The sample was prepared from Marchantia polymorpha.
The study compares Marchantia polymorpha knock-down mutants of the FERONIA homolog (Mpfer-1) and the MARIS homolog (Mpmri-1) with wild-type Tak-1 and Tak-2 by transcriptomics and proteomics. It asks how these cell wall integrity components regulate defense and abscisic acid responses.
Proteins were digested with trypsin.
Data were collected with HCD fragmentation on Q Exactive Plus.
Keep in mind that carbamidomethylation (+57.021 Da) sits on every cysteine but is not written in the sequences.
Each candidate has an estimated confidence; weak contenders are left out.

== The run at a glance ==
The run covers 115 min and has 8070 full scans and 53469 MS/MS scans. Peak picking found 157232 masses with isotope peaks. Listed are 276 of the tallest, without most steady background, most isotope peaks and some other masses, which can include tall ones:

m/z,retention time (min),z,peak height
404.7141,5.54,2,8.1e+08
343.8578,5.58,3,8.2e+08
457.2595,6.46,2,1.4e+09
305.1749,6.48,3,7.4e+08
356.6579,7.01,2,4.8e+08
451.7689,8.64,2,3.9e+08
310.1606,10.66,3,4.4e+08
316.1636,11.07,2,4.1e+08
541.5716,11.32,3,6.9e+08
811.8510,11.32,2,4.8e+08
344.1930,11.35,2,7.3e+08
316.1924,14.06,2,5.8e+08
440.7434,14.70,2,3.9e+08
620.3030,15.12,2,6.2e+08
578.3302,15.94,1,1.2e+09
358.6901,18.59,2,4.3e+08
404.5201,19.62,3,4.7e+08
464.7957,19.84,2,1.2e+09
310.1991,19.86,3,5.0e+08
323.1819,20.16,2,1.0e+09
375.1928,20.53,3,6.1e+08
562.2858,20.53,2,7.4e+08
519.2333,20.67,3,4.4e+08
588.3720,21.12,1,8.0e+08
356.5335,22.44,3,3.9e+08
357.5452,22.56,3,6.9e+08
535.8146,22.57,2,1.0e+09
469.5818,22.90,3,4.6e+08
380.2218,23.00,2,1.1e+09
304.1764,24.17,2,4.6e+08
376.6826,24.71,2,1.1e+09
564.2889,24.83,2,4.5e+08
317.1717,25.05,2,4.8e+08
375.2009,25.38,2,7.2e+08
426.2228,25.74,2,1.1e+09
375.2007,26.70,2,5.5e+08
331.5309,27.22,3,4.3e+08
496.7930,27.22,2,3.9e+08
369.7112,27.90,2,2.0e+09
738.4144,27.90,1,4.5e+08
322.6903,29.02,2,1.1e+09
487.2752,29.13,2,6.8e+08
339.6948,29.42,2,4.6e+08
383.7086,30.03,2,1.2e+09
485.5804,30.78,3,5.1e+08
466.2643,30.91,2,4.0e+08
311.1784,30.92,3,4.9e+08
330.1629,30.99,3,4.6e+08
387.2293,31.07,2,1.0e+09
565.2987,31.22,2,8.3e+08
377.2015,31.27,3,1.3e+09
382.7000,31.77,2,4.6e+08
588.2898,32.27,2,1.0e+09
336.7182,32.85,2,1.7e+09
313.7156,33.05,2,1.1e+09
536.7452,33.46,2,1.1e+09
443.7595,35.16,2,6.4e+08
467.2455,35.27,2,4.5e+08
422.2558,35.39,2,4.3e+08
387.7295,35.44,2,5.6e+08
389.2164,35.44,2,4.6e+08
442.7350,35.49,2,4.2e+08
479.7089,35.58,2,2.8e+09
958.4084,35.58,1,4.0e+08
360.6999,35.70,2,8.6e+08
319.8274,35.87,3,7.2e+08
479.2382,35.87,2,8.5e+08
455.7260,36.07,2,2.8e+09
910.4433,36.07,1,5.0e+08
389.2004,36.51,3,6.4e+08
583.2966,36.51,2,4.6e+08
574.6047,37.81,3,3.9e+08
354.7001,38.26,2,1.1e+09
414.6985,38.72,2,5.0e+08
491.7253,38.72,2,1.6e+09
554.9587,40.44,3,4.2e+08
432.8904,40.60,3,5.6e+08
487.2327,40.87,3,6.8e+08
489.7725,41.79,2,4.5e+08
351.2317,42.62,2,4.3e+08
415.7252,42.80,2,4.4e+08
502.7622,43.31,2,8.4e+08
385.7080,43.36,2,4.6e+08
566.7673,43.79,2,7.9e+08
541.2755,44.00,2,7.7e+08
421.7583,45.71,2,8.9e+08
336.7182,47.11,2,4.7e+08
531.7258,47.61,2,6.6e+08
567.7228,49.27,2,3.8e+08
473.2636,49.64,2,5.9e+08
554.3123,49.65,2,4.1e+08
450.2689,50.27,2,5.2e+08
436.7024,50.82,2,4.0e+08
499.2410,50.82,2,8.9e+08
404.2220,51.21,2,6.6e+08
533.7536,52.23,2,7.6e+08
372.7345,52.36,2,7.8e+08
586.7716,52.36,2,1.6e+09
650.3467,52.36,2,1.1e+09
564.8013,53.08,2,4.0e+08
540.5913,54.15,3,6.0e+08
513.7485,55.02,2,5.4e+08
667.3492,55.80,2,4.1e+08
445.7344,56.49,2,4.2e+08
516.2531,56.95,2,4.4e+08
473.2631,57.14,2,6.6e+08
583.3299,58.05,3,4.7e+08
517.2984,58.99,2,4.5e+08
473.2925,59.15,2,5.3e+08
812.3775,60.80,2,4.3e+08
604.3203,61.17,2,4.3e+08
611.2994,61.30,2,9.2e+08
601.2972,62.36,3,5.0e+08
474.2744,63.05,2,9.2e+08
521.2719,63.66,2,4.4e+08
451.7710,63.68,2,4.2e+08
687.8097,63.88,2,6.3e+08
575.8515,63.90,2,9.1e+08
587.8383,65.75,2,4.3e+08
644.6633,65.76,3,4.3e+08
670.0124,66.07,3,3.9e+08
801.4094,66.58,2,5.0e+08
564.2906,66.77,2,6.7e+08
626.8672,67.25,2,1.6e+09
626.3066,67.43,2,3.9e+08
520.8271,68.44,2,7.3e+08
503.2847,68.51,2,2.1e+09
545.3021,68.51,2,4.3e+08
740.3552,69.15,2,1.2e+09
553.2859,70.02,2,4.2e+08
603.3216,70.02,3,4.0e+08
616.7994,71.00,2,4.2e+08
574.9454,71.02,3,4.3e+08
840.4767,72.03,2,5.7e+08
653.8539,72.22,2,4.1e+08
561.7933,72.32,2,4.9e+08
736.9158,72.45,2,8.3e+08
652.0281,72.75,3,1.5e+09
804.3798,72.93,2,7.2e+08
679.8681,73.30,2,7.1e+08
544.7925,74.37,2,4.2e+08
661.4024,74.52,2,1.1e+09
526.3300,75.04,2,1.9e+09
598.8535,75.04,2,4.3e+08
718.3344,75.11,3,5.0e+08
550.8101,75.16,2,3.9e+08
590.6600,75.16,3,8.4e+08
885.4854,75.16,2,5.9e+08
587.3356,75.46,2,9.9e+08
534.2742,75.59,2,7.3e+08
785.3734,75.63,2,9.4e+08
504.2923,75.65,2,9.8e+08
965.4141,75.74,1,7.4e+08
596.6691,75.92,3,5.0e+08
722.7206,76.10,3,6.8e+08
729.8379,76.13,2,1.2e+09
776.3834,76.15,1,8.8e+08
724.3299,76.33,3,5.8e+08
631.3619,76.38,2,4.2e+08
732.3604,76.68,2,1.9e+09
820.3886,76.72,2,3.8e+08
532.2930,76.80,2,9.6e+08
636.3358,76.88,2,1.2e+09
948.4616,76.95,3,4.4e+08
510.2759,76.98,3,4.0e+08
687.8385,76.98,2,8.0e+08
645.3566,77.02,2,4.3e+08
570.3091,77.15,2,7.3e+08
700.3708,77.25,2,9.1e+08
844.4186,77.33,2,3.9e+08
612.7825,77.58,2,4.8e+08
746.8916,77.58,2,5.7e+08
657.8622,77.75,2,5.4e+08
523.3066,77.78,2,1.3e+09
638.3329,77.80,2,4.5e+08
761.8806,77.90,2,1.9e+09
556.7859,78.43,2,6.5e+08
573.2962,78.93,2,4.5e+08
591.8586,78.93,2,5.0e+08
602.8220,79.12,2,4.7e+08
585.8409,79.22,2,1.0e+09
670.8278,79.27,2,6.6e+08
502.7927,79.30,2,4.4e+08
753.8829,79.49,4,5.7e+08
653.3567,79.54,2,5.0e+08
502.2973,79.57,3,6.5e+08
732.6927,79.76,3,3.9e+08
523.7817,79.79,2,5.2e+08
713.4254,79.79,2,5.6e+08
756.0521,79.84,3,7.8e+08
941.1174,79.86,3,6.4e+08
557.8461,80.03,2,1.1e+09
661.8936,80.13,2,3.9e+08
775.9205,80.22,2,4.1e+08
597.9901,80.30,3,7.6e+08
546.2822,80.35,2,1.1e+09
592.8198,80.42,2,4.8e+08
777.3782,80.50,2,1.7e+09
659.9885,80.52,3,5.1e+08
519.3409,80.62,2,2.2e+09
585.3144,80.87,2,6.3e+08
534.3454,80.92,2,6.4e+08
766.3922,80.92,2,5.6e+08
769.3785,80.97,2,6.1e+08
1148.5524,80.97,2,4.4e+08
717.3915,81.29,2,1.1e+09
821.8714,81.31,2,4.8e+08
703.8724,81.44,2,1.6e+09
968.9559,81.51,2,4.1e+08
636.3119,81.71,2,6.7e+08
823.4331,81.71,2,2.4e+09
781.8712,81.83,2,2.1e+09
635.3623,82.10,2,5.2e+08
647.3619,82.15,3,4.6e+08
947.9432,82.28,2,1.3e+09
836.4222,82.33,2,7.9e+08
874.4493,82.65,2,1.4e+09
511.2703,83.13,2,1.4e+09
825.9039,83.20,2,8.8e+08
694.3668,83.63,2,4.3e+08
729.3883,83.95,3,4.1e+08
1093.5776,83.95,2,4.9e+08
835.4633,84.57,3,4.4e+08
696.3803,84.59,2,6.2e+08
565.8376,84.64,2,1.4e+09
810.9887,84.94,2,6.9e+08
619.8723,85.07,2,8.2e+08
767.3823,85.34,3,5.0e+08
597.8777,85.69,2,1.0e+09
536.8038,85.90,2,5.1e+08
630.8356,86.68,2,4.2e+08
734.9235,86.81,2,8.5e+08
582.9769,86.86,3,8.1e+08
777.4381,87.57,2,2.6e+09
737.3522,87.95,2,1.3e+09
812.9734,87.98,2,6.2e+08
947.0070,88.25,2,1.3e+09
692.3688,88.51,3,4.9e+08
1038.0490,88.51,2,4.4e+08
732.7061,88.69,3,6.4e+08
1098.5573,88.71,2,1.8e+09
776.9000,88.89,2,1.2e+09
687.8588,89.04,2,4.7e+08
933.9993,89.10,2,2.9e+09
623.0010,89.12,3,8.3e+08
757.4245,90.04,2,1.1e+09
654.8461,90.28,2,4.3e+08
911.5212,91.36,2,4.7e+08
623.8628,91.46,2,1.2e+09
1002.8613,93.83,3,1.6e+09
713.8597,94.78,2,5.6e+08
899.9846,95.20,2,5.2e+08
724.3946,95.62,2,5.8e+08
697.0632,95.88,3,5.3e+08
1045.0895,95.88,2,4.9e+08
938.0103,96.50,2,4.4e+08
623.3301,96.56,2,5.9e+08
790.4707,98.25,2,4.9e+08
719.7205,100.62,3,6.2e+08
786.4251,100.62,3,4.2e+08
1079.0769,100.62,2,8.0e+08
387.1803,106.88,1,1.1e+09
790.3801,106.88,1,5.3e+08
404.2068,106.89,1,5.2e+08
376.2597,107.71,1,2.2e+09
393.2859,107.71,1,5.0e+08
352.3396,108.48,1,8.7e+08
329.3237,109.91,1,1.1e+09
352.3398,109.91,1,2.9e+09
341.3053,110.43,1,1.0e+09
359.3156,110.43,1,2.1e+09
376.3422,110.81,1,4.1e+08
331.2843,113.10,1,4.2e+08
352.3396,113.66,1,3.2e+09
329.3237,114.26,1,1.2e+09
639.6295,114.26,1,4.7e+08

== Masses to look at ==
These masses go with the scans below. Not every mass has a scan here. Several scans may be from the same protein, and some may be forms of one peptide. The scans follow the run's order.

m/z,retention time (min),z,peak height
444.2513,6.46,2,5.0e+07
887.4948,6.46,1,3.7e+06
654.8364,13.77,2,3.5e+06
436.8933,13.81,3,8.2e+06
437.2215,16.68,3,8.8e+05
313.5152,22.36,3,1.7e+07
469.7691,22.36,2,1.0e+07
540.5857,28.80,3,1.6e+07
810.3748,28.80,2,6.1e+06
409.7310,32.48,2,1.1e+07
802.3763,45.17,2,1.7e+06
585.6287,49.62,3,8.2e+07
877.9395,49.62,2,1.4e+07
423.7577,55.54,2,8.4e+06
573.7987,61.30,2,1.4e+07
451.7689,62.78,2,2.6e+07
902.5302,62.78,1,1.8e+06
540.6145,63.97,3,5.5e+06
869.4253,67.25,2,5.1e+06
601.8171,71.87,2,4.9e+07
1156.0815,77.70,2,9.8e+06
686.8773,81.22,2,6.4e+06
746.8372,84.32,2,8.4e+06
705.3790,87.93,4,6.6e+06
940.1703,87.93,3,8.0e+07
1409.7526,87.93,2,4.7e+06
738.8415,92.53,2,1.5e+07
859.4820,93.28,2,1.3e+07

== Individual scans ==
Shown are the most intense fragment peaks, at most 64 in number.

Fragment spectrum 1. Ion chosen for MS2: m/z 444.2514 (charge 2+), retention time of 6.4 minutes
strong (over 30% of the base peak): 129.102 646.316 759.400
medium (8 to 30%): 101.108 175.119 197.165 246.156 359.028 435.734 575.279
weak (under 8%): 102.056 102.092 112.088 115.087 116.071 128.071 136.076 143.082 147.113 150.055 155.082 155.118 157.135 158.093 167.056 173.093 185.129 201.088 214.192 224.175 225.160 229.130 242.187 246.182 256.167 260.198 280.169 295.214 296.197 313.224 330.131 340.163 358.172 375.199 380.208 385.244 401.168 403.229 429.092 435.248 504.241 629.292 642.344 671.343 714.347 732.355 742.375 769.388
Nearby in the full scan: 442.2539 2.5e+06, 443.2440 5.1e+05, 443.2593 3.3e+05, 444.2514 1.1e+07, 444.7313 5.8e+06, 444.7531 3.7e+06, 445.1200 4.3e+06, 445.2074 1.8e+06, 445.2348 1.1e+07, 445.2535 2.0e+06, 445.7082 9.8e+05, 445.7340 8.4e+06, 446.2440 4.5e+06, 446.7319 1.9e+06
What each peak is: 175.119 (y1) | 246.156 (y2) | 375.199 (y3) | 504.241 (y4) | 575.279 (y5) | 646.316 (y6) | 759.400 (y7) | 380.208 (y7^2) | 242.187 (b2) | 313.224 (b3) | 642.344 (b6) | 158.093 (y1-17) | 229.130 (y2-17) | 358.172 (y3-17) | 629.292 (y6-17) | 742.375 (y7-17) | 224.175 (b2-18) | 225.160 (b2-17) | 295.214 (b3-18) | 296.197 (b3-17) | 101.108 (a1) | 214.192 (a2) | 435.248 (precursor-18^2) | 435.734 (precursor-17^2) | 115.087 (int AA-28) | 143.082 (int AA) | 157.135 (int LA-28) | 173.093 (int AE-28) | 185.129 (int LA) | 201.088 (int AE) | 256.167 (int LAA) | 330.131 (int AEE) | 401.168 (int AAEE) | 102.056 (Imm-E) | 112.088 (Imm-R-17)
ID: KLAAEEAR
Certainty: high
From: NAD(P)-binding domain-containing protein (AXG93_960s1210, A0A176VIE5)

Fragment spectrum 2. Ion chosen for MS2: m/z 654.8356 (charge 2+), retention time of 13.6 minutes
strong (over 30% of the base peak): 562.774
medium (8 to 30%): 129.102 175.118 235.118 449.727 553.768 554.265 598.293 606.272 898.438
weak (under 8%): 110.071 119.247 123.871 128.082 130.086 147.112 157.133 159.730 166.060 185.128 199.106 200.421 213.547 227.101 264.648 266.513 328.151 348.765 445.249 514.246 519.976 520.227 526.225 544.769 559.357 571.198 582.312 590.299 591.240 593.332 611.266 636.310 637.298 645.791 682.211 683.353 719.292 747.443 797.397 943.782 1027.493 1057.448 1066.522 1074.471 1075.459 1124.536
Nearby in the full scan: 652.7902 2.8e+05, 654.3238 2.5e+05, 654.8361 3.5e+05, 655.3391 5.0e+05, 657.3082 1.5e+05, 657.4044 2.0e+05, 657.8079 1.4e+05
What each peak is: 175.118 (y1) | 445.249 (y4) | 582.312 (y5) | 797.397 (y7) | 898.438 (y8) | 449.727 (y8^2) | 1027.493 (y9) | 514.246 (y9^2) | 1124.536 (y10) | 562.774 (y10^2) | 598.293 (y11^2) | 185.128 (b2) | 553.768 (y10-18^2) | 554.265 (y10-17^2) | 157.133 (a2) | 199.106 (int PE-28) | 227.101 (int PE) | 328.151 (int PET) | 110.071 (Imm-H)
ID: LAPETTNHAQAR
Certainty: high
From: Enoyl reductase (ER) domain-containing protein (Mp_7g12910, A0AAF6BYZ1)

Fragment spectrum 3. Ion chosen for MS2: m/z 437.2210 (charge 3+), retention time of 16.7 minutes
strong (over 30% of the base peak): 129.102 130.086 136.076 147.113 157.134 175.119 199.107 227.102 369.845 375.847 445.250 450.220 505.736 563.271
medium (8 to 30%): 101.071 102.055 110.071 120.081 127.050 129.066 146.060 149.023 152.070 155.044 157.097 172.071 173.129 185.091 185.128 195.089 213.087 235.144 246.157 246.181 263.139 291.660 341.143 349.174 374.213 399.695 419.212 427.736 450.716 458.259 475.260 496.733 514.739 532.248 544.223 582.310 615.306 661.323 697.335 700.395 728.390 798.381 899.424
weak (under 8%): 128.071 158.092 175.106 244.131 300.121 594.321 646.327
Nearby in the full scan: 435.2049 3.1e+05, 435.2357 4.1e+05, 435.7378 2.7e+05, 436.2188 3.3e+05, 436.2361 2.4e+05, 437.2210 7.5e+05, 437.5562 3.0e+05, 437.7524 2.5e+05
Compared with scan 2, this peptide measures about 0.98 Da heavier. Shared peaks include that scan's b2, y1, y4 and y5. Moved by the same mass, divided by the ion's charge: scan 2's y7 to 798.381, y8 to 899.424, y8^2 to 450.220, y9^2 to 514.739, y10^2 to 563.271.
What each peak is: 175.119 (y1) | 246.157 (y2) | 374.213 (y3) | 445.250 (y4) | 582.310 (y5) | 291.660 (y5^2) | 697.335 (y6) | 349.174 (y6^2) | 798.381 (y7) | 399.695 (y7^2) | 899.424 (y8) | 450.220 (y8^2) | 514.739 (y9^2) | 563.271 (y10^2) | 375.847 (y10^3) | 185.128 (b2) | 158.092 (y1-17) | 505.736 (y9-18^2) | 157.134 (a2) | 544.223 (int PETTN(+0.98)) | 101.071 (Imm-Q) | 102.055 (Imm-E) | 110.071 (Imm-H)
ID: LAPETTN(+0.98)HAQAR
Certainty: high
From: Enoyl reductase (ER) domain-containing protein (Mp_7g12910, A0AAF6BYZ1)

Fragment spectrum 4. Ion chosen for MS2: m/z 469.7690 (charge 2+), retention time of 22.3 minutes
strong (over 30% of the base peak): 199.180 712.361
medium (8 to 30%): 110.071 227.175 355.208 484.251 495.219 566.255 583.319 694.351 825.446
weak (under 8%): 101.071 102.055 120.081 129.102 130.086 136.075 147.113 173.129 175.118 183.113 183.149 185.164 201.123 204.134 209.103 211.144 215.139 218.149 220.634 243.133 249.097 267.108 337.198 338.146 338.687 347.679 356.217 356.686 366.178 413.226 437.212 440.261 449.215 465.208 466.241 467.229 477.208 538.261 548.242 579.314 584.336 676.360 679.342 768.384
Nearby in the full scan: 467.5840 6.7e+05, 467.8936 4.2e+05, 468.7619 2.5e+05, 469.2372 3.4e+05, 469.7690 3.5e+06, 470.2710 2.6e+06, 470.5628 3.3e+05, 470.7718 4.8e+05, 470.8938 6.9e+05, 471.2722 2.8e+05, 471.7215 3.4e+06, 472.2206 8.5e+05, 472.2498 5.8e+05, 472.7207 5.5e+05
What each peak is: 147.113 (y1) | 218.149 (y2) | 355.208 (y3) | 484.251 (y4) | 583.319 (y5) | 712.361 (y6) | 356.686 (y6^2) | 825.446 (y7) | 413.226 (y7^2) | 227.175 (b2) | 356.217 (b3) | 129.102 (y1-18) | 130.086 (y1-17) | 201.123 (y2-17) | 337.198 (y3-18) | 466.241 (y4-18) | 467.229 (y4-17) | 694.351 (y6-18) | 347.679 (y6-18^2) | 199.180 (a2) | 209.103 (int HA) | 215.139 (int IE-28) | 243.133 (int IE) | 249.097 (int EH-18) | 267.108 (int EH) | 338.146 (int EHA) | 366.178 (int VEH) | 437.212 (int VEHA) | 495.219 (int EVEH) | 102.055 (Imm-E) | 110.071 (Imm-H)
ID: LIEVEHAK
Certainty: high
From: Enoyl reductase (ER) domain-containing protein (Mp_7g12910, A0AAF6BYZ1)

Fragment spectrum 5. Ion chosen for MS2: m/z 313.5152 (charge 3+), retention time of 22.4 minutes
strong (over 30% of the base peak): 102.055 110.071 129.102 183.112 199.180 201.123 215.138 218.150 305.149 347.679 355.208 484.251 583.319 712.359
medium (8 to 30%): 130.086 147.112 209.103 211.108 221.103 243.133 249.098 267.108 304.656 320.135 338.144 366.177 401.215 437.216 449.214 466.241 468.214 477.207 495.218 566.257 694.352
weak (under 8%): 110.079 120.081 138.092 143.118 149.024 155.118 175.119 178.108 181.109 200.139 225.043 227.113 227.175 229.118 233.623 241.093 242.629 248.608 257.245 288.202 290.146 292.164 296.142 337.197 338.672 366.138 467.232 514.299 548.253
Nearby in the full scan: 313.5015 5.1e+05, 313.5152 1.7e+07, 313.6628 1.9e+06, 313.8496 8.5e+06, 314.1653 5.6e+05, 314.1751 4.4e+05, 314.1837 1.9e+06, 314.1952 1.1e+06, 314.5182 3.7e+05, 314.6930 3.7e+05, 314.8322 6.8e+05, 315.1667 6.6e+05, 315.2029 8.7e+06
Same neutral mass as scan 4, in a different charge state and at about the same time. The peaks in common include that scan's b2, y1, y2, y3, y4, y5 and y6.
What each peak is: 147.112 (y1) | 218.150 (y2) | 355.208 (y3) | 178.108 (y3^2) | 484.251 (y4) | 242.629 (y4^2) | 583.319 (y5) | 292.164 (y5^2) | 712.359 (y6) | 227.175 (b2) | 129.102 (y1-18) | 130.086 (y1-17) | 200.139 (y2-18) | 201.123 (y2-17) | 337.197 (y3-18) | 466.241 (y4-18) | 233.623 (y4-18^2) | 694.352 (y6-18) | 347.679 (y6-18^2) | 199.180 (a2) | 181.109 (int HA-28) | 209.103 (int HA) | 211.108 (int EV-18) | 215.138 (int IE-28) | 229.118 (int EV) | 243.133 (int IE) | 249.098 (int EH-18) | 267.108 (int EH) | 320.135 (int EHA-18) | 338.144 (int EHA) | 366.177 (int VEH) | 437.216 (int VEHA) | 495.218 (int EVEH) | 102.055 (Imm-E) | 110.071 (Imm-H)
ID: LIEVEHAK
Certainty: high
From: Enoyl reductase (ER) domain-containing protein (Mp_7g12910, A0AAF6BYZ1)

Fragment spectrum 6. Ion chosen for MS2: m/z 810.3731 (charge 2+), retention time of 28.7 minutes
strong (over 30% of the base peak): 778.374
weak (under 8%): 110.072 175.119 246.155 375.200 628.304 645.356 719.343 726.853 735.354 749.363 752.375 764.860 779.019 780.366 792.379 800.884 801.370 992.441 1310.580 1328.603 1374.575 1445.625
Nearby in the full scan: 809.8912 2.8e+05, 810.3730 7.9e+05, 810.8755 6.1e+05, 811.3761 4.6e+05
What each peak is: 175.119 (y1) | 246.155 (y2) | 375.200 (y3) | 992.441 (y9) | 628.304 (b6) | 1374.575 (b13) | 1445.625 (b14) | 1328.603 (y13-64) | 778.374 (precursor-64^2) | 801.370 (precursor-18^2)
ID: ARAEAEAQAAM(+15.99)EEAR
Certainty: fairly high
From: NAD(P)-binding domain-containing protein (AXG93_960s1210, A0A176VIE5)

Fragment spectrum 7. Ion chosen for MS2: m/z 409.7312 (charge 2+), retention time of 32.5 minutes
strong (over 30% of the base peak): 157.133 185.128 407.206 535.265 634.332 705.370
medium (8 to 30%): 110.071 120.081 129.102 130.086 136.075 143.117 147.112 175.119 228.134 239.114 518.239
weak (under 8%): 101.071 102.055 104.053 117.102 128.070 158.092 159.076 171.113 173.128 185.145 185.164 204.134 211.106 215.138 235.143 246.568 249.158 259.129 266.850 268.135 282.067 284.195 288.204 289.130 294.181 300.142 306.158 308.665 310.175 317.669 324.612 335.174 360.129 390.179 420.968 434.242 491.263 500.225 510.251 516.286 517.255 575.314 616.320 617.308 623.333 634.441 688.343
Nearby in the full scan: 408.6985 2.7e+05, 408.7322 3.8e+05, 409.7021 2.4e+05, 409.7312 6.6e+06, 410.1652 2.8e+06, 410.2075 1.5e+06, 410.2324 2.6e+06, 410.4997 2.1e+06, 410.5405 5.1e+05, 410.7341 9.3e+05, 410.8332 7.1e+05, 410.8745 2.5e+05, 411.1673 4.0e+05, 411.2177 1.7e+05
What each peak is: 175.119 (y1) | 306.158 (y2) | 407.206 (y3) | 535.265 (y4) | 268.135 (y4^2) | 634.332 (y5) | 317.669 (y5^2) | 705.370 (y6) | 185.128 (b2) | 284.195 (b3) | 158.092 (y1-17) | 289.130 (y2-17) | 390.179 (y3-17) | 517.255 (y4-18) | 518.239 (y4-17) | 259.129 (y4-18^2) | 616.320 (y5-18) | 617.308 (y5-17) | 308.665 (y5-18^2) | 688.343 (y6-17) | 157.133 (a2) | 143.117 (int AV-28) | 171.113 (int AV) | 228.134 (int VQ) | 101.071 (Imm-Q) | 104.053 (Imm-M)
ID: LAVQTMR
Certainty: high
From: Enoyl reductase (ER) domain-containing protein (Mp_7g12910, A0AAF6BYZ1)

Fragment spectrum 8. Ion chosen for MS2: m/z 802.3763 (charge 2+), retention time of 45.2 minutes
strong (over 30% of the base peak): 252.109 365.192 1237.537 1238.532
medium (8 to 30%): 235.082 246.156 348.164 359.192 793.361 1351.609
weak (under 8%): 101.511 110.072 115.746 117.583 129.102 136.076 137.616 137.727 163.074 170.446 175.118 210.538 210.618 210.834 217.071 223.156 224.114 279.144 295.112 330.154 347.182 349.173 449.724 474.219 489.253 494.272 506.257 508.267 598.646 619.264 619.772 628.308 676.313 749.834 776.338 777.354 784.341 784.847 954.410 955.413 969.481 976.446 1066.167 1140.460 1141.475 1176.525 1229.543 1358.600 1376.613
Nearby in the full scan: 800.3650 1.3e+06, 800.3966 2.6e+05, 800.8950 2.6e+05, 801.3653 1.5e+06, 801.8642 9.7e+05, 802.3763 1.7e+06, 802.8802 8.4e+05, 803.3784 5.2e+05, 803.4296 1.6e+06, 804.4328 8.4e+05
Relative to scan 6, this peptide measures about 15.99 Da lighter. Shared peaks include scan 6's b6, y1 and y2. Moved by the same mass: that scan's b13 to 1358.600, y9 to 976.446.
What each peak is: 175.118 (y1) | 246.156 (y2) | 777.354 (y7) | 976.446 (y9) | 1176.525 (y11) | 1376.613 (y13) | 628.308 (b6) | 449.724 (b9^2) | 969.481 (b10) | 1229.543 (b12) | 1358.600 (b13) | 793.361 (precursor-18^2)
ID: ARAEAEAQAAMEEAR
Certainty: fairly high
From: NAD(P)-binding domain-containing protein (AXG93_960s1210, A0A176VIE5)

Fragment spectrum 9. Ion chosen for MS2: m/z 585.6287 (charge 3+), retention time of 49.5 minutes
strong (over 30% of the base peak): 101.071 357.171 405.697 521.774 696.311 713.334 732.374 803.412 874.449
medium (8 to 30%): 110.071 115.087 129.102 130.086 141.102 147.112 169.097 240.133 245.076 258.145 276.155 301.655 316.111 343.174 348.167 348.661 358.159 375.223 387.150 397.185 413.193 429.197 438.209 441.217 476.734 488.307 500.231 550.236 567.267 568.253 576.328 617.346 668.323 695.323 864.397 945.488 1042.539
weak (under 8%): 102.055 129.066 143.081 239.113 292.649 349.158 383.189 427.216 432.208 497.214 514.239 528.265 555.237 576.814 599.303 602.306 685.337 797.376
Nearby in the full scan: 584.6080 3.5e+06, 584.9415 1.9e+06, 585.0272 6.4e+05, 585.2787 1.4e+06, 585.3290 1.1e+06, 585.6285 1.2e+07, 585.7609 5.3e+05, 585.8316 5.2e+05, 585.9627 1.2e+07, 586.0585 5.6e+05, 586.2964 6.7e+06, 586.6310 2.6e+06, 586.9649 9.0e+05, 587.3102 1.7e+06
What each peak is: 147.112 (y1) | 276.155 (y2) | 375.223 (y3) | 488.307 (y4) | 617.346 (y5) | 732.374 (y6) | 803.412 (y7) | 874.449 (y8) | 945.488 (y9) | 1042.539 (y10) | 521.774 (y10^2) | 413.193 (b3) | 514.239 (b4) | 713.334 (b6) | 357.171 (b6^2) | 405.697 (b7^2) | 441.217 (b8^2) | 476.734 (b9^2) | 129.102 (y1-18) | 130.086 (y1-17) | 258.145 (y2-18) | 497.214 (b4-17) | 567.267 (b5-18) | 568.253 (b5-17) | 695.323 (b6-18) | 696.311 (b6-17) | 348.167 (b6-18^2) | 348.661 (b6-17^2) | 397.185 (b7-17^2) | 864.397 (b8-17) | 432.208 (b8-18^2) | 101.071 (a1) | 685.337 (a6) | 115.087 (int AA-28) | 141.102 (int PA-28) | 143.081 (int AA) | 169.097 (int PA) | 239.113 (int HT) | 240.133 (int PAA) | 245.076 (int DE) | 316.111 (int ADE) | 358.159 (int DEI) | 387.150 (int AADE) | 429.197 (int ADEI) | 438.209 (int HTAQ) | 555.237 (int PAAADE) | 102.055 (Imm-E) | 110.071 (Imm-H)
ID: QFHTAQPAAADEIVEK
Certainty: high
From: Serine hydrolase domain-containing protein (AXG93_773s1030, A0A176WCA1)

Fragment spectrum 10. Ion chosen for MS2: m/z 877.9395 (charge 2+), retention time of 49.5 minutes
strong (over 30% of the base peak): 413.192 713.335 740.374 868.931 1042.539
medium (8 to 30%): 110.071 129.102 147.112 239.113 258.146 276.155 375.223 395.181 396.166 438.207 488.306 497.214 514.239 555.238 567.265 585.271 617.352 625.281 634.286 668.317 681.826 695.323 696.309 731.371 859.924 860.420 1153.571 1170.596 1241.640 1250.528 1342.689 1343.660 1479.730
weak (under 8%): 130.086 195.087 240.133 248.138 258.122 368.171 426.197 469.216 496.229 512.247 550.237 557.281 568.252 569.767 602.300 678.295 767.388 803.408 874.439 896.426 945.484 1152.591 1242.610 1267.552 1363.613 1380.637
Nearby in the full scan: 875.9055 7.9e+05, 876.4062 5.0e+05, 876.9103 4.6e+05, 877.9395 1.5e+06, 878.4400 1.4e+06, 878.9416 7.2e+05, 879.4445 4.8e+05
The same neutral mass as scan 9, at another charge and at about the same time. The peaks in common include scan 9's y2, y3, y4, y5, y7, y8, y9 and y10.
What each peak is: 147.112 (y1) | 276.155 (y2) | 375.223 (y3) | 488.306 (y4) | 617.352 (y5) | 803.408 (y7) | 874.439 (y8) | 945.484 (y9) | 1042.539 (y10) | 1170.596 (y11) | 1241.640 (y12) | 1342.689 (y13) | 413.192 (b3) | 514.239 (b4) | 585.271 (b5) | 713.335 (b6) | 512.247 (b10^2) | 569.767 (b11^2) | 1267.552 (b12) | 634.286 (b12^2) | 1380.637 (b13) | 1479.730 (b14) | 129.102 (y1-18) | 130.086 (y1-17) | 258.146 (y2-18) | 1152.591 (y11-18) | 1153.571 (y11-17) | 258.122 (b2-18) | 395.181 (b3-18) | 396.166 (b3-17) | 496.229 (b4-18) | 497.214 (b4-17) | 567.265 (b5-18) | 568.252 (b5-17) | 695.323 (b6-18) | 696.309 (b6-17) | 1250.528 (b12-17) | 625.281 (b12-18^2) | 1363.613 (b13-17) | 681.826 (b13-18^2) | 248.138 (a2) | 557.281 (a5) | 868.931 (precursor-18^2) | 239.113 (int HT) | 240.133 (int PAA) | 426.197 (int PAAAD) | 438.207 (int HTAQ) | 555.238 (int PAAADE) | 110.071 (Imm-H)
ID: QFHTAQPAAADEIVEK
Certainty: high
From: Serine hydrolase domain-containing protein (AXG93_773s1030, A0A176WCA1)

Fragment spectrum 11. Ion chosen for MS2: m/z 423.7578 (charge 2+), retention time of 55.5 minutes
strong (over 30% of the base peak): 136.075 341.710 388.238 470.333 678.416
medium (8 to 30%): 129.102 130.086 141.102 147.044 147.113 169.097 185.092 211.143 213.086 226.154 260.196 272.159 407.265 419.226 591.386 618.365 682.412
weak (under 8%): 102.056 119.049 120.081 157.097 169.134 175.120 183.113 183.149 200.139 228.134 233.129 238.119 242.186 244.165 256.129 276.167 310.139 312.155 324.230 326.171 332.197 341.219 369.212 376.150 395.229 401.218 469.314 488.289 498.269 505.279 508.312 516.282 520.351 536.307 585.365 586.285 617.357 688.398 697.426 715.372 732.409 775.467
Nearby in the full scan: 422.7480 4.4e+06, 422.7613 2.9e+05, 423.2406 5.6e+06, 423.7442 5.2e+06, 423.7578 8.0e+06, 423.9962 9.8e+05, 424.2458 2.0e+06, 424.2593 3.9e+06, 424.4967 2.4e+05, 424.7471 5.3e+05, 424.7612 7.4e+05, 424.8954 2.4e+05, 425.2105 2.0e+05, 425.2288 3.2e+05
What each peak is: 147.113 (y1) | 260.196 (y2) | 407.265 (y3) | 520.351 (y4) | 591.386 (y5) | 678.416 (y6) | 775.467 (y7) | 388.238 (y7^2) | 169.097 (b2) | 256.129 (b3) | 129.102 (y1-18) | 130.086 (y1-17) | 242.186 (y2-18) | 238.119 (b3-18) | 141.102 (a2) | 228.134 (a3) | 272.159 (int SAI) | 332.197 (int AIF) | 369.212 (int PSAI) | 419.226 (int SAIF) | 516.282 (int PSAIF) | 120.081 (Imm-F)
ID: APSAIFIK
Certainty: high
From: Enoyl reductase (ER) domain-containing protein (Mp_7g12910, A0AAF6BYZ1)
Likely interfering peptide: YPDPLIK (2+, m/z 423.24): 376.150 (b3) | 470.333 (y4) | 586.285 (b5) | 682.412 (y6)

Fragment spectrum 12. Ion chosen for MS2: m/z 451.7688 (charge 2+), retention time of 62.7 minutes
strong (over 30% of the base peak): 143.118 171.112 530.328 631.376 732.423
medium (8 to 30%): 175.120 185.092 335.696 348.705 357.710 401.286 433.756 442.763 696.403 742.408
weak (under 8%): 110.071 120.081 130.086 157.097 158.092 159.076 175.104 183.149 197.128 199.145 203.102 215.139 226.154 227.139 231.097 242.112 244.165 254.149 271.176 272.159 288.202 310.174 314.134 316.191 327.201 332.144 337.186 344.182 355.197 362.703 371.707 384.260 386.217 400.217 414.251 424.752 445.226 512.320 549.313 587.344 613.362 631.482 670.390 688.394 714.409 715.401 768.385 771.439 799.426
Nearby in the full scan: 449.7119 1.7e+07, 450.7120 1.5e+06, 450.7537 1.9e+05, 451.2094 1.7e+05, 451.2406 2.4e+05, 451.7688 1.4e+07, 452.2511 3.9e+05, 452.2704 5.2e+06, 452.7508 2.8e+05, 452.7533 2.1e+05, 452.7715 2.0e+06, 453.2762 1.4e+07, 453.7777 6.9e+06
What each peak is: 175.120 (y1) | 288.202 (y2) | 401.286 (y3) | 530.328 (y4) | 631.376 (y5) | 316.191 (y5^2) | 732.423 (y6) | 171.112 (b2) | 272.159 (b3) | 158.092 (y1-17) | 271.176 (y2-17) | 384.260 (y3-17) | 512.320 (y4-18) | 613.362 (y5-18) | 714.409 (y6-18) | 715.401 (y6-17) | 357.710 (y6-18^2) | 414.251 (y7-18^2) | 254.149 (b3-18) | 355.197 (b4-18) | 143.118 (a2) | 244.165 (a3) | 442.763 (precursor-18^2) | 185.092 (int TT-18) | 197.128 (int LT-18) | 203.102 (int TT) | 215.139 (int LT) | 231.097 (int TE) | 314.134 (int TTE-18) | 332.144 (int TTE) | 344.182 (int TEL) | 445.226 (int LTTE)
ID: GLTTELLR
Certainty: high
From: Large ribosomal subunit protein bL17c (AXG93_424s1000, A0A176WBI7)

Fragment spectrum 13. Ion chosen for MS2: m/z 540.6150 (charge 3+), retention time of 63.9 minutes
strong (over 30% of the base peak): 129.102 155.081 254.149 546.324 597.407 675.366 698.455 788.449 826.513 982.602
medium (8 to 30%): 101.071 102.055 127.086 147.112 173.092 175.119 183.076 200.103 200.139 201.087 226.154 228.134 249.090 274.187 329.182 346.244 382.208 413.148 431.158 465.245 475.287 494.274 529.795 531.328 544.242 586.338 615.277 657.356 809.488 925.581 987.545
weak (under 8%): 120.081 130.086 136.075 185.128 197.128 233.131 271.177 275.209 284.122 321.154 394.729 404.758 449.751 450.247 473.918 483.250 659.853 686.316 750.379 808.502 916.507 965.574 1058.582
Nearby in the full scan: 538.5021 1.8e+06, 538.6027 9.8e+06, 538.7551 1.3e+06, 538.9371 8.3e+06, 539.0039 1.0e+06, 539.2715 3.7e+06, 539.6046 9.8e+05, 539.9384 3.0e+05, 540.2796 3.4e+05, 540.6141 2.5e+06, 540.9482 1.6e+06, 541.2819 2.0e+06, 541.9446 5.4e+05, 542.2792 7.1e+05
What each peak is: 147.112 (y1) | 275.209 (y2) | 346.244 (y3) | 475.287 (y4) | 546.324 (y5) | 675.366 (y6) | 788.449 (y7) | 394.729 (y7^2) | 916.507 (y8) | 987.545 (y9) | 494.274 (y9^2) | 1058.582 (y10) | 529.795 (y10^2) | 586.338 (y11^2) | 659.853 (y12^2) | 473.918 (y13^3) | 201.087 (b2) | 129.102 (y1-18) | 130.086 (y1-17) | 657.356 (y6-18) | 329.182 (y6-18^2) | 449.751 (y8-18^2) | 450.247 (y8-17^2) | 183.076 (b2-18) | 284.122 (b3-18) | 431.158 (b4-18) | 544.242 (b5-18) | 615.277 (b6-18) | 686.316 (b7-18) | 102.055 (a1) | 173.092 (a2) | 101.071 (Imm-Q)
ID: EATM(+15.99)LAAQLEAEAKK
Certainty: high
From: NAD(P)-binding domain-containing protein (AXG93_960s1210, A0A176VIE5)

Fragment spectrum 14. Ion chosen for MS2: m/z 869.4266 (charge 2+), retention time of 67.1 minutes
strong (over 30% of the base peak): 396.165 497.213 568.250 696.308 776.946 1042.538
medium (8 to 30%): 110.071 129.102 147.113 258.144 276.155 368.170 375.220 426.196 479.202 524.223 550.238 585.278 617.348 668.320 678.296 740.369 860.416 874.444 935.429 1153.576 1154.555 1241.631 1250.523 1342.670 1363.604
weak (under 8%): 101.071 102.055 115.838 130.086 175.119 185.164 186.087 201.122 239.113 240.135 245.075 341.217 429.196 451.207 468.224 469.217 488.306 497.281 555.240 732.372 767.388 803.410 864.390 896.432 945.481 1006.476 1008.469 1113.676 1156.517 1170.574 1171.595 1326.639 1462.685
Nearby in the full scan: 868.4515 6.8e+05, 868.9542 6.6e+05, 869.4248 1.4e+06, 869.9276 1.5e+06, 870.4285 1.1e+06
Relative to scan 9, the neutral mass is about 17.03 Da lighter. The peaks in common include that scan's y3, y4, y5, y6, y7, y8, y9 and y10. Shifted by that mass, divided by the ion's charge: that scan's b3 to 396.165, b4 to 497.213, b6 to 696.308, b9^2 to 468.224.
What each peak is: 147.113 (y1) | 276.155 (y2) | 375.220 (y3) | 488.306 (y4) | 617.348 (y5) | 732.372 (y6) | 803.410 (y7) | 874.444 (y8) | 945.481 (y9) | 1042.538 (y10) | 1170.574 (y11) | 1241.631 (y12) | 1342.670 (y13) | 740.369 (y14^2) | 396.165 (b3) | 497.213 (b4) | 568.250 (b5) | 696.308 (b6) | 864.390 (b8) | 935.429 (b9) | 468.224 (b9^2) | 1006.476 (b10) | 1250.523 (b12) | 1363.604 (b13) | 1462.685 (b14) | 129.102 (y1-18) | 130.086 (y1-17) | 258.144 (y2-18) | 1153.576 (y11-17) | 479.202 (b4-18) | 550.238 (b5-18) | 678.296 (b6-18) | 368.170 (a3) | 469.217 (a4) | 860.416 (precursor-18^2) | 239.113 (int HT) | 240.135 (int PAA) | 245.075 (int DE) | 426.196 (int PAAAD) | 429.196 (int ADEI) | 555.240 (int PAAADE) | 101.071 (Imm-Q) | 102.055 (Imm-E) | 110.071 (Imm-H)
ID: (-17.03)-QFHTAQPAAADEIVEK
Certainty: high
From: Serine hydrolase domain-containing protein (AXG93_773s1030, A0A176WCA1)

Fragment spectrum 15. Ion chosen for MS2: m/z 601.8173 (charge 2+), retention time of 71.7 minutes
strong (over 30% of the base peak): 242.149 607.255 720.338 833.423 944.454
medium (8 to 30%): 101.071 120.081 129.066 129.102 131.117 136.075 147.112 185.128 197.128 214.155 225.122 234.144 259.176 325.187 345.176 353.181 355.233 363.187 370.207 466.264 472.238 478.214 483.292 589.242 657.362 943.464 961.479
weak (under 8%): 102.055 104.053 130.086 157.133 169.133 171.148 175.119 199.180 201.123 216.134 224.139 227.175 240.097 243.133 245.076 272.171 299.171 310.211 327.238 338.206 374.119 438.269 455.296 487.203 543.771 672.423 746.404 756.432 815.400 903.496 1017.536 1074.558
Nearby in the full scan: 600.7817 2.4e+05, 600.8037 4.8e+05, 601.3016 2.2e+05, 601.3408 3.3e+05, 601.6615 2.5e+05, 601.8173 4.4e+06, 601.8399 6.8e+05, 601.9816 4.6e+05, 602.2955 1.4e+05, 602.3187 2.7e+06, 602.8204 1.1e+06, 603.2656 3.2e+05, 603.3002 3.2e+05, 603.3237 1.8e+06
What each peak is: 147.112 (y1) | 234.144 (y2) | 363.187 (y3) | 478.214 (y4) | 607.255 (y5) | 720.338 (y6) | 833.423 (y7) | 961.479 (y8) | 1074.558 (y9) | 129.066 (b2) | 242.149 (b3) | 370.207 (b4) | 483.292 (b5) | 129.102 (y1-18) | 130.086 (y1-17) | 216.134 (y2-18) | 345.176 (y3-18) | 589.242 (y5-18) | 943.464 (y8-18) | 944.454 (y8-17) | 472.238 (y8-18^2) | 224.139 (b3-18) | 353.181 (b4-17) | 466.264 (b5-17) | 101.071 (a2) | 214.155 (a3) | 455.296 (a5) | 157.133 (int AL-28) | 185.128 (int AL) | 199.180 (int LI-28) | 225.122 (int IE-18) | 227.175 (int LI) | 243.133 (int IE) | 245.076 (int ED) | 355.233 (int LQL) | 374.119 (int EDE) | 487.203 (int IEDE) | 102.055 (Imm-E)
ID: GALQLIEDESK
Certainty: high
From: Enoyl reductase (ER) domain-containing protein (Mp_7g12910, A0AAF6BYZ1)

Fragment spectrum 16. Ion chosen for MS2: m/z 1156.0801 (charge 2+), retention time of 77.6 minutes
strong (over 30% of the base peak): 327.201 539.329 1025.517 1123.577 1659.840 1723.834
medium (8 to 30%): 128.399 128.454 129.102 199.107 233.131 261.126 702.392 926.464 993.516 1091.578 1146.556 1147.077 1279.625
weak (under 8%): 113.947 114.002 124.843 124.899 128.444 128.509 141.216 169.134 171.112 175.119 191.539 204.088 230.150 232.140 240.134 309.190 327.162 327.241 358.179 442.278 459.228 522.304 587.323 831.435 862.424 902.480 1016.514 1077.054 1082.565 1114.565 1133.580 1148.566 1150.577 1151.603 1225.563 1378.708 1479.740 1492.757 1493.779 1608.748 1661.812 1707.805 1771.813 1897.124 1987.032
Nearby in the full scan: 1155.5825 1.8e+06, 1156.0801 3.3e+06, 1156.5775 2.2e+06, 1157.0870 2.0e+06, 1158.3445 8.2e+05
What each peak is: no ion series assigned
ID: not identified

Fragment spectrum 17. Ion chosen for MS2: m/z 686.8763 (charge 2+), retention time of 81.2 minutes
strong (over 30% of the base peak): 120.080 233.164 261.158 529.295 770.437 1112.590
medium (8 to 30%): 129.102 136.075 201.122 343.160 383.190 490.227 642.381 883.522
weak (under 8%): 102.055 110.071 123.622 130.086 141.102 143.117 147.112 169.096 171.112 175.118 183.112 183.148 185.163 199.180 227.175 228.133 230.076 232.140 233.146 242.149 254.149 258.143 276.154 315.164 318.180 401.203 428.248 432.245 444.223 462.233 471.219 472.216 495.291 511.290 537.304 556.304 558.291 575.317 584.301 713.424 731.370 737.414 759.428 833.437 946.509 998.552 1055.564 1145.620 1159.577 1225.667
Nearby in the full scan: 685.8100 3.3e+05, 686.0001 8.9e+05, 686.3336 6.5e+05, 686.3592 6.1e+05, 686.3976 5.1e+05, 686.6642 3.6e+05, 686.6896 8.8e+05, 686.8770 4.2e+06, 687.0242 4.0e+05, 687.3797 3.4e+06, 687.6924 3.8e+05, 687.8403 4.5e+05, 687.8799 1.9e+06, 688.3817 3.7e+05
What each peak is: 147.112 (y1) | 276.154 (y2) | 432.245 (y4) | 529.295 (y5) | 642.381 (y6) | 770.437 (y8) | 883.522 (y9) | 998.552 (y10) | 1055.564 (y11) | 1112.590 (y12) | 1225.667 (y13) | 261.158 (b2) | 318.180 (b3) | 490.227 (b5) | 731.370 (b8) | 129.102 (y1-18) | 130.086 (y1-17) | 258.143 (y2-18) | 511.290 (y5-18) | 472.216 (b5-18) | 233.164 (a2) | 462.233 (a5) | 143.117 (int LG-28) | 171.112 (int LG) | 228.133 (int LGG) | 230.076 (int GGD) | 242.149 (int IGA) | 254.149 (int PGV) | 343.160 (int LGGD) | 383.190 (int PGVE) | 102.055 (Imm-E) | 120.080 (Imm-F)
ID: FLGGDIGALPGVEK
Certainty: high
From: C2 domain-containing protein (AXG93_1793s1400, A0A176WJ56)

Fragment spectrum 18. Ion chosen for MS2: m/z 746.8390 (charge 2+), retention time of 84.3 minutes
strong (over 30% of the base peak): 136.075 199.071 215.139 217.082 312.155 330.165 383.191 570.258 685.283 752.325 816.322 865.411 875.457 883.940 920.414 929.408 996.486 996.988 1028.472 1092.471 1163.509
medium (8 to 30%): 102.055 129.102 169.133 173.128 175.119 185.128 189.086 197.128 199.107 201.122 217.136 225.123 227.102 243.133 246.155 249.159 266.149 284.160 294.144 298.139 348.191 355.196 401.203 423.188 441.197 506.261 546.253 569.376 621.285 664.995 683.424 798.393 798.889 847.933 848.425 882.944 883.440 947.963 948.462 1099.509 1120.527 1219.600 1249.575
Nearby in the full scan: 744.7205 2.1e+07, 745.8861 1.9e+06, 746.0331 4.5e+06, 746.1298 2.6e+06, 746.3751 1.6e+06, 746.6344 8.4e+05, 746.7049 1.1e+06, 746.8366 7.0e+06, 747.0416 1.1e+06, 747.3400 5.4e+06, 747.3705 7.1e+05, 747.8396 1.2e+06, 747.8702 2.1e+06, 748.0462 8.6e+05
What each peak is: 423.188 (y3) | 570.258 (y4) | 685.283 (y5) | 816.322 (y6) | 929.408 (y7) | 1092.471 (y8) | 1163.509 (y9) | 217.082 (b2) | 330.165 (b3) | 401.203 (b4) | 129.102 (y1-18) | 506.261 (y4-64) | 621.285 (y5-64) | 752.325 (y6-64) | 865.411 (y7-64) | 1028.472 (y8-64) | 1099.509 (y9-64) | 199.071 (b2-18) | 312.155 (b3-18) | 383.191 (b4-18) | 546.253 (b5-18) | 102.055 (a1) | 189.086 (a2) | 173.128 (int SL-28) | 185.128 (int LA) | 201.122 (int SL) | 348.191 (int LAY) | 136.075 (Imm-Y)
ID: ESLAYIMDFM(+15.99)EK
Certainty: high
From: Serine hydrolase domain-containing protein (AXG93_773s1030, A0A176WCA1)

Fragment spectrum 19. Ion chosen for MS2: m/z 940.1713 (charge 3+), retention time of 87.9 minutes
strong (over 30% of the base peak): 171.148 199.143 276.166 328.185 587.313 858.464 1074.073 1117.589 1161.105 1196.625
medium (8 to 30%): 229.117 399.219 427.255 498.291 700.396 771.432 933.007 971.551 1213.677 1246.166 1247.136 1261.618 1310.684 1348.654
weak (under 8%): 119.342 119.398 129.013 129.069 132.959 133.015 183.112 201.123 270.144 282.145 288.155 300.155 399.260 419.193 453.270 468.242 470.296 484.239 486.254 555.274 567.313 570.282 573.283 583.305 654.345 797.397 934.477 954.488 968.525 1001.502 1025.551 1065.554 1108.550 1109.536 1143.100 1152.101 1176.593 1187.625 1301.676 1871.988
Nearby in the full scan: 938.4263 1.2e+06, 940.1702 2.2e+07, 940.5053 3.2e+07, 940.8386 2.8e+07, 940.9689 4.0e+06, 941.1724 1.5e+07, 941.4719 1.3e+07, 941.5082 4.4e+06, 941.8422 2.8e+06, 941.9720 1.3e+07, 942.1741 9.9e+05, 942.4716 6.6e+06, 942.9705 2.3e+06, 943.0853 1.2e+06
What each peak is: 276.166 (y2) | 587.313 (y5) | 700.396 (y6) | 771.432 (y7) | 858.464 (y8) | 971.551 (y9) | 1213.677 (y11) | 933.007 (y17^2) | 968.525 (y18^2) | 1025.551 (y19^2) | 1074.073 (y20^2) | 1117.589 (y21^2) | 1161.105 (y22^2) | 1196.625 (y23^2) | 1246.166 (y24^2) | 1310.684 (y25^2) | 199.143 (b2) | 328.185 (b3) | 427.255 (b4) | 498.291 (b5) | 954.488 (b10) | 570.282 (y5-17) | 1065.554 (y20-17^2) | 1152.101 (y22-18^2) | 1187.625 (y23-18^2) | 1301.676 (y25-18^2) | 567.313 (b6-18) | 654.345 (b7-18) | 171.148 (a2) | 399.260 (a4) | 470.296 (a5) | 183.112 (int LS-18) | 201.123 (int LS) | 229.117 (int VE) | 282.145 (int EVA-18) | 300.155 (int EVA)
ID: VVEVASSPNAPSRPVDELLSAIPVDTR
Certainty: high
From: NAD(P)-binding domain-containing protein (AXG93_960s1210, A0A176VIE5)

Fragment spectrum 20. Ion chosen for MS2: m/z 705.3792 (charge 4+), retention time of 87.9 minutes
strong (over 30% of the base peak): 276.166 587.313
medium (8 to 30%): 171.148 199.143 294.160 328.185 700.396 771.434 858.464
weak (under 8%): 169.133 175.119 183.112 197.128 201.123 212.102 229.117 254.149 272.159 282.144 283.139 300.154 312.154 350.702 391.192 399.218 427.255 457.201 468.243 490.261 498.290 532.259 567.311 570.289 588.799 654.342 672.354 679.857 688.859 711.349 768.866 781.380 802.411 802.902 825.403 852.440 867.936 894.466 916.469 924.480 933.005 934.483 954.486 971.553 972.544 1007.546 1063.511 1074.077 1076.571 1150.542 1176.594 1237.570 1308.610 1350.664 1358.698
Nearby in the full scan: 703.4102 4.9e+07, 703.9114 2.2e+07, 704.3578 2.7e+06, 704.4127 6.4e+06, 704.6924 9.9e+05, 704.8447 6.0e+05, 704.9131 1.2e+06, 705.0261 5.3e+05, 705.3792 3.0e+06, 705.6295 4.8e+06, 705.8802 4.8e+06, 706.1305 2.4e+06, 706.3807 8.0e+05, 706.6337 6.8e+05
The same neutral mass as scan 19, in a different charge state and at about the same time. Recurring here: that scan's y2, y5, y6, y7, y8, y9, y17^2 and y20^2.
What each peak is: 175.119 (y1) | 276.166 (y2) | 391.192 (y3) | 490.261 (y4) | 587.313 (y5) | 294.160 (y5^2) | 700.396 (y6) | 350.702 (y6^2) | 771.434 (y7) | 858.464 (y8) | 971.553 (y9) | 933.005 (y17^2) | 1074.077 (y20^2) | 199.143 (b2) | 328.185 (b3) | 427.255 (b4) | 498.290 (b5) | 672.354 (b7) | 954.486 (b10) | 867.936 (b17^2) | 924.480 (b18^2) | 570.289 (y5-17) | 567.311 (b6-18) | 654.342 (b7-18) | 171.148 (a2) | 169.133 (int PV-28) | 183.112 (int LS-18) | 197.128 (int PV) | 201.123 (int LS) | 212.102 (int PN) | 229.117 (int VE) | 254.149 (int LSA-18) | 272.159 (int LSA) | 282.144 (int EVA-18) | 283.139 (int PNA) | 300.154 (int EVA) | 312.154 (int PVD)
ID: VVEVASSPNAPSRPVDELLSAIPVDTR
Certainty: high
From: NAD(P)-binding domain-containing protein (AXG93_960s1210, A0A176VIE5)

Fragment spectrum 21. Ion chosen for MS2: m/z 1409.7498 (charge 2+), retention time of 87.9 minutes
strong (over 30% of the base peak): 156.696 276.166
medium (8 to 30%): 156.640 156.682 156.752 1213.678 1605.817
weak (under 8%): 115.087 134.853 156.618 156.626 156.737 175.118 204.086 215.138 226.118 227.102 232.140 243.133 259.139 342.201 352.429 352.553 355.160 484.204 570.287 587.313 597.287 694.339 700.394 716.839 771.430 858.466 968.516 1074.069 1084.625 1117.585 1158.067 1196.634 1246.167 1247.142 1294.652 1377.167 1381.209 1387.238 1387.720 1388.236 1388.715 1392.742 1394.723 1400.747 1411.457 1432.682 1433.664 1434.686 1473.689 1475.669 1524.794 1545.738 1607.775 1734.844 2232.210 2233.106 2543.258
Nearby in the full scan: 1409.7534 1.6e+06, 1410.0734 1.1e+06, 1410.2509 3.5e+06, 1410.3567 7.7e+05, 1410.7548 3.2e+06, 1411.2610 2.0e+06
The same neutral mass as scan 20, at another charge and at about the same time. Shared peaks include that scan's y1, y2, y5, y6, y7, y8 and y20^2.
What each peak is: 175.118 (y1) | 276.166 (y2) | 587.313 (y5) | 700.394 (y6) | 771.430 (y7) | 858.466 (y8) | 1084.625 (y10) | 1213.678 (y11) | 968.516 (y18^2) | 1074.069 (y20^2) | 1117.585 (y21^2) | 1196.634 (y23^2) | 1246.167 (y24^2) | 1294.652 (b13) | 1605.817 (b16) | 1734.844 (b17) | 2232.210 (b22) | 259.139 (y2-17) | 570.287 (y5-17) | 1400.747 (precursor-18^2) | 215.138 (int EL-28) | 243.133 (int EL)
ID: VVEVASSPNAPSRPVDELLSAIPVDTR
Certainty: high
From: NAD(P)-binding domain-containing protein (AXG93_960s1210, A0A176VIE5)

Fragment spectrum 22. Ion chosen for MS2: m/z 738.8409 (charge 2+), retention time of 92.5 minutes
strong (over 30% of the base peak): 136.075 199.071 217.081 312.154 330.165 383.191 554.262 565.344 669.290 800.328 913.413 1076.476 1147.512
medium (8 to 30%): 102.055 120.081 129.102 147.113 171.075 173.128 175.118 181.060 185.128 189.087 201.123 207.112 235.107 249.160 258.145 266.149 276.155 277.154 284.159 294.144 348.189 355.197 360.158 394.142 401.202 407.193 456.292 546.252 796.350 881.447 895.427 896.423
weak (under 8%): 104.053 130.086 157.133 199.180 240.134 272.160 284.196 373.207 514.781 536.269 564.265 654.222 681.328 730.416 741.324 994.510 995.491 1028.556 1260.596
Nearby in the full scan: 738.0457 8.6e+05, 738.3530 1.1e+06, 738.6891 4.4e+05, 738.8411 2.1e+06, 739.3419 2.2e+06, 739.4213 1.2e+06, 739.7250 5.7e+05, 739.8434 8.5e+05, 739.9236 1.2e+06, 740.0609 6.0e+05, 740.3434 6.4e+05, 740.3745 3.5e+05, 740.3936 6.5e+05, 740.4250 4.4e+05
Against scan 18, this peptide measures about 16.00 Da lighter. Shared peaks include that scan's b2, b3 and b4. Moved by the same mass: that scan's y3 to 407.193, y4 to 554.262, y5 to 669.290, y6 to 800.328, y7 to 913.413.
What each peak is: 147.113 (y1) | 276.155 (y2) | 407.193 (y3) | 554.262 (y4) | 669.290 (y5) | 800.328 (y6) | 913.413 (y7) | 1076.476 (y8) | 1147.512 (y9) | 1260.596 (y10) | 217.081 (b2) | 330.165 (b3) | 401.202 (b4) | 564.265 (b5) | 129.102 (y1-18) | 130.086 (y1-17) | 258.145 (y2-18) | 199.071 (b2-18) | 312.154 (b3-18) | 383.191 (b4-18) | 546.252 (b5-18) | 102.055 (a1) | 189.087 (a2) | 373.207 (a4) | 536.269 (a5) | 157.133 (int LA-28) | 173.128 (int SL-28) | 185.128 (int LA) | 201.123 (int SL) | 207.112 (int AY-28) | 235.107 (int AY) | 249.160 (int YI-28) | 272.160 (int SLA) | 277.154 (int YI) | 348.189 (int LAY) | 360.158 (int IMD) | 394.142 (int MDF) | 104.053 (Imm-M) | 120.081 (Imm-F) | 136.075 (Imm-Y)
ID: ESLAYIMDFMEK
Certainty: high
From: Serine hydrolase domain-containing protein (AXG93_773s1030, A0A176WCA1)

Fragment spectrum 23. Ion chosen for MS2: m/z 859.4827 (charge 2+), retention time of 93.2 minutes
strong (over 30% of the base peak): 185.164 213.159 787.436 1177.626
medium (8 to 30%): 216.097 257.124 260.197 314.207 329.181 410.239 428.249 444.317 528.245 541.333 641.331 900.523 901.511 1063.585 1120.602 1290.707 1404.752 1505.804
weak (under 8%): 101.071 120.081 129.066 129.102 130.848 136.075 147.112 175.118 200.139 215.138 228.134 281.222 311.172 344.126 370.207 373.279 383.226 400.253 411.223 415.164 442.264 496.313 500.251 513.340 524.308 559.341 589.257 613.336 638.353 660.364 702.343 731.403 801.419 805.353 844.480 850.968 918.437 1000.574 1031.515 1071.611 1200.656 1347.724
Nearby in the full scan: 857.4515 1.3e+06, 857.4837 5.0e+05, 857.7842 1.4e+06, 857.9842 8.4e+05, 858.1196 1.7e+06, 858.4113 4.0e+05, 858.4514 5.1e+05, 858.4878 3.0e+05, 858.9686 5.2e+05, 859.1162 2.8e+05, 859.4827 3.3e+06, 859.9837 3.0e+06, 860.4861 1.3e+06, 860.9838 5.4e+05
What each peak is: 147.112 (y1) | 260.197 (y2) | 373.279 (y3) | 444.317 (y4) | 559.341 (y5) | 787.436 (y7) | 900.523 (y8) | 1063.585 (y9) | 1120.602 (y10) | 1177.626 (y11) | 1290.707 (y12) | 1404.752 (y13) | 1505.804 (y14) | 213.159 (b2) | 314.207 (b3) | 428.249 (b4) | 541.333 (b5) | 129.102 (y1-18) | 410.239 (b4-18) | 411.223 (b4-17) | 524.308 (b5-17) | 638.353 (b7-17) | 801.419 (b8-17) | 185.164 (a2) | 400.253 (a4) | 513.340 (a5) | 850.968 (precursor-17^2) | 200.139 (int NL-28) | 215.138 (int IT) | 216.097 (int TN) | 228.134 (int NL) | 311.172 (int ITN-18) | 329.181 (int ITN) | 344.126 (int PMD) | 415.164 (int PMDA) | 442.264 (int ITNL) | 528.245 (int PMDAI) | 641.331 (int PMDAIL) | 136.075 (Imm-Y)
ID: VITNLGGYLPMDAILK
Certainty: high
From: Enoyl reductase (ER) domain-containing protein (Mp_7g12910, A0AAF6BYZ1)

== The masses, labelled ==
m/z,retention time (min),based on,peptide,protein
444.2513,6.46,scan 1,KLAAEEAR,NAD(P)-binding domain-containing protein (A0A176VIE5)
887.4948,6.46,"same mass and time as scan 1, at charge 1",KLAAEEAR,NAD(P)-binding domain-containing protein (A0A176VIE5)
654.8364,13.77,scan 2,LAPETTNHAQAR,Enoyl reductase (ER) domain-containing protein (A0AAF6BYZ1)
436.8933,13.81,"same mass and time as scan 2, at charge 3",LAPETTNHAQAR,Enoyl reductase (ER) domain-containing protein (A0AAF6BYZ1)
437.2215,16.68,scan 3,LAPETTN(+0.98)HAQAR,Enoyl reductase (ER) domain-containing protein (A0AAF6BYZ1)
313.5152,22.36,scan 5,LIEVEHAK,Enoyl reductase (ER) domain-containing protein (A0AAF6BYZ1)
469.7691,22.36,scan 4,LIEVEHAK,Enoyl reductase (ER) domain-containing protein (A0AAF6BYZ1)
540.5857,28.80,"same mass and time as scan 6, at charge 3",ARAEAEAQAAM(+15.99)EEAR,NAD(P)-binding domain-containing protein (A0A176VIE5)
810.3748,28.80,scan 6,ARAEAEAQAAM(+15.99)EEAR,NAD(P)-binding domain-containing protein (A0A176VIE5)
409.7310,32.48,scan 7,LAVQTMR,Enoyl reductase (ER) domain-containing protein (A0AAF6BYZ1)
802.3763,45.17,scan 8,ARAEAEAQAAMEEAR,NAD(P)-binding domain-containing protein (A0A176VIE5)
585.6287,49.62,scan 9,QFHTAQPAAADEIVEK,Serine hydrolase domain-containing protein (A0A176WCA1)
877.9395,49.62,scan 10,QFHTAQPAAADEIVEK,Serine hydrolase domain-containing protein (A0A176WCA1)
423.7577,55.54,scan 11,APSAIFIK,Enoyl reductase (ER) domain-containing protein (A0AAF6BYZ1)
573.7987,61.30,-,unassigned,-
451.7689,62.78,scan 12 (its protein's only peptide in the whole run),GLTTELLR,Large ribosomal subunit protein bL17c (A0A176WBI7) (rests on one peptide)
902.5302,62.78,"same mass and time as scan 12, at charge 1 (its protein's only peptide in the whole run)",GLTTELLR,Large ribosomal subunit protein bL17c (A0A176WBI7) (rests on one peptide)
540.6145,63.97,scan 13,EATM(+15.99)LAAQLEAEAKK,NAD(P)-binding domain-containing protein (A0A176VIE5)
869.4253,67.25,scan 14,(-17.03)-QFHTAQPAAADEIVEK,Serine hydrolase domain-containing protein (A0A176WCA1)
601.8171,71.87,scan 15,GALQLIEDESK,Enoyl reductase (ER) domain-containing protein (A0AAF6BYZ1)
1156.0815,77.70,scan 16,unassigned,-
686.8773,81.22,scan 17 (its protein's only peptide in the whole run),FLGGDIGALPGVEK,C2 domain-containing protein (A0A176WJ56) (rests on one peptide)
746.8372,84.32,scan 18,ESLAYIMDFM(+15.99)EK,Serine hydrolase domain-containing protein (A0A176WCA1)
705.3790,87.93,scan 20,VVEVASSPNAPSRPVDELLSAIPVDTR,NAD(P)-binding domain-containing protein (A0A176VIE5)
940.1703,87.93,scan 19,VVEVASSPNAPSRPVDELLSAIPVDTR,NAD(P)-binding domain-containing protein (A0A176VIE5)
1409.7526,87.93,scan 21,VVEVASSPNAPSRPVDELLSAIPVDTR,NAD(P)-binding domain-containing protein (A0A176VIE5)
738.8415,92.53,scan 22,ESLAYIMDFMEK,Serine hydrolase domain-containing protein (A0A176WCA1)
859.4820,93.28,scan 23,VITNLGGYLPMDAILK,Enoyl reductase (ER) domain-containing protein (A0AAF6BYZ1)

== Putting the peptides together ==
- Scans 1, 6, 8, 13, 19, 20 and 21: 4 peptides of NAD(P)-binding domain-containing protein (AXG93_960s1210, A0A176VIE5). These scans cover residues 413-439 and 461-497 of its 630 residues.
- Scans 2, 3, 4, 5, 7, 11, 15 and 23: 6 peptides of Enoyl reductase (ER) domain-containing protein (Mp_7g12910, A0AAF6BYZ1). These scans cover residues 49-56, 63-70, 137-143, 213-239 and 620-631 of its 632 residues.
- Scans 9, 10, 14, 18 and 22: 2 peptides of Serine hydrolase domain-containing protein (AXG93_773s1030, A0A176WCA1). These scans cover residues 82-93 and 245-260 of its 260 residues.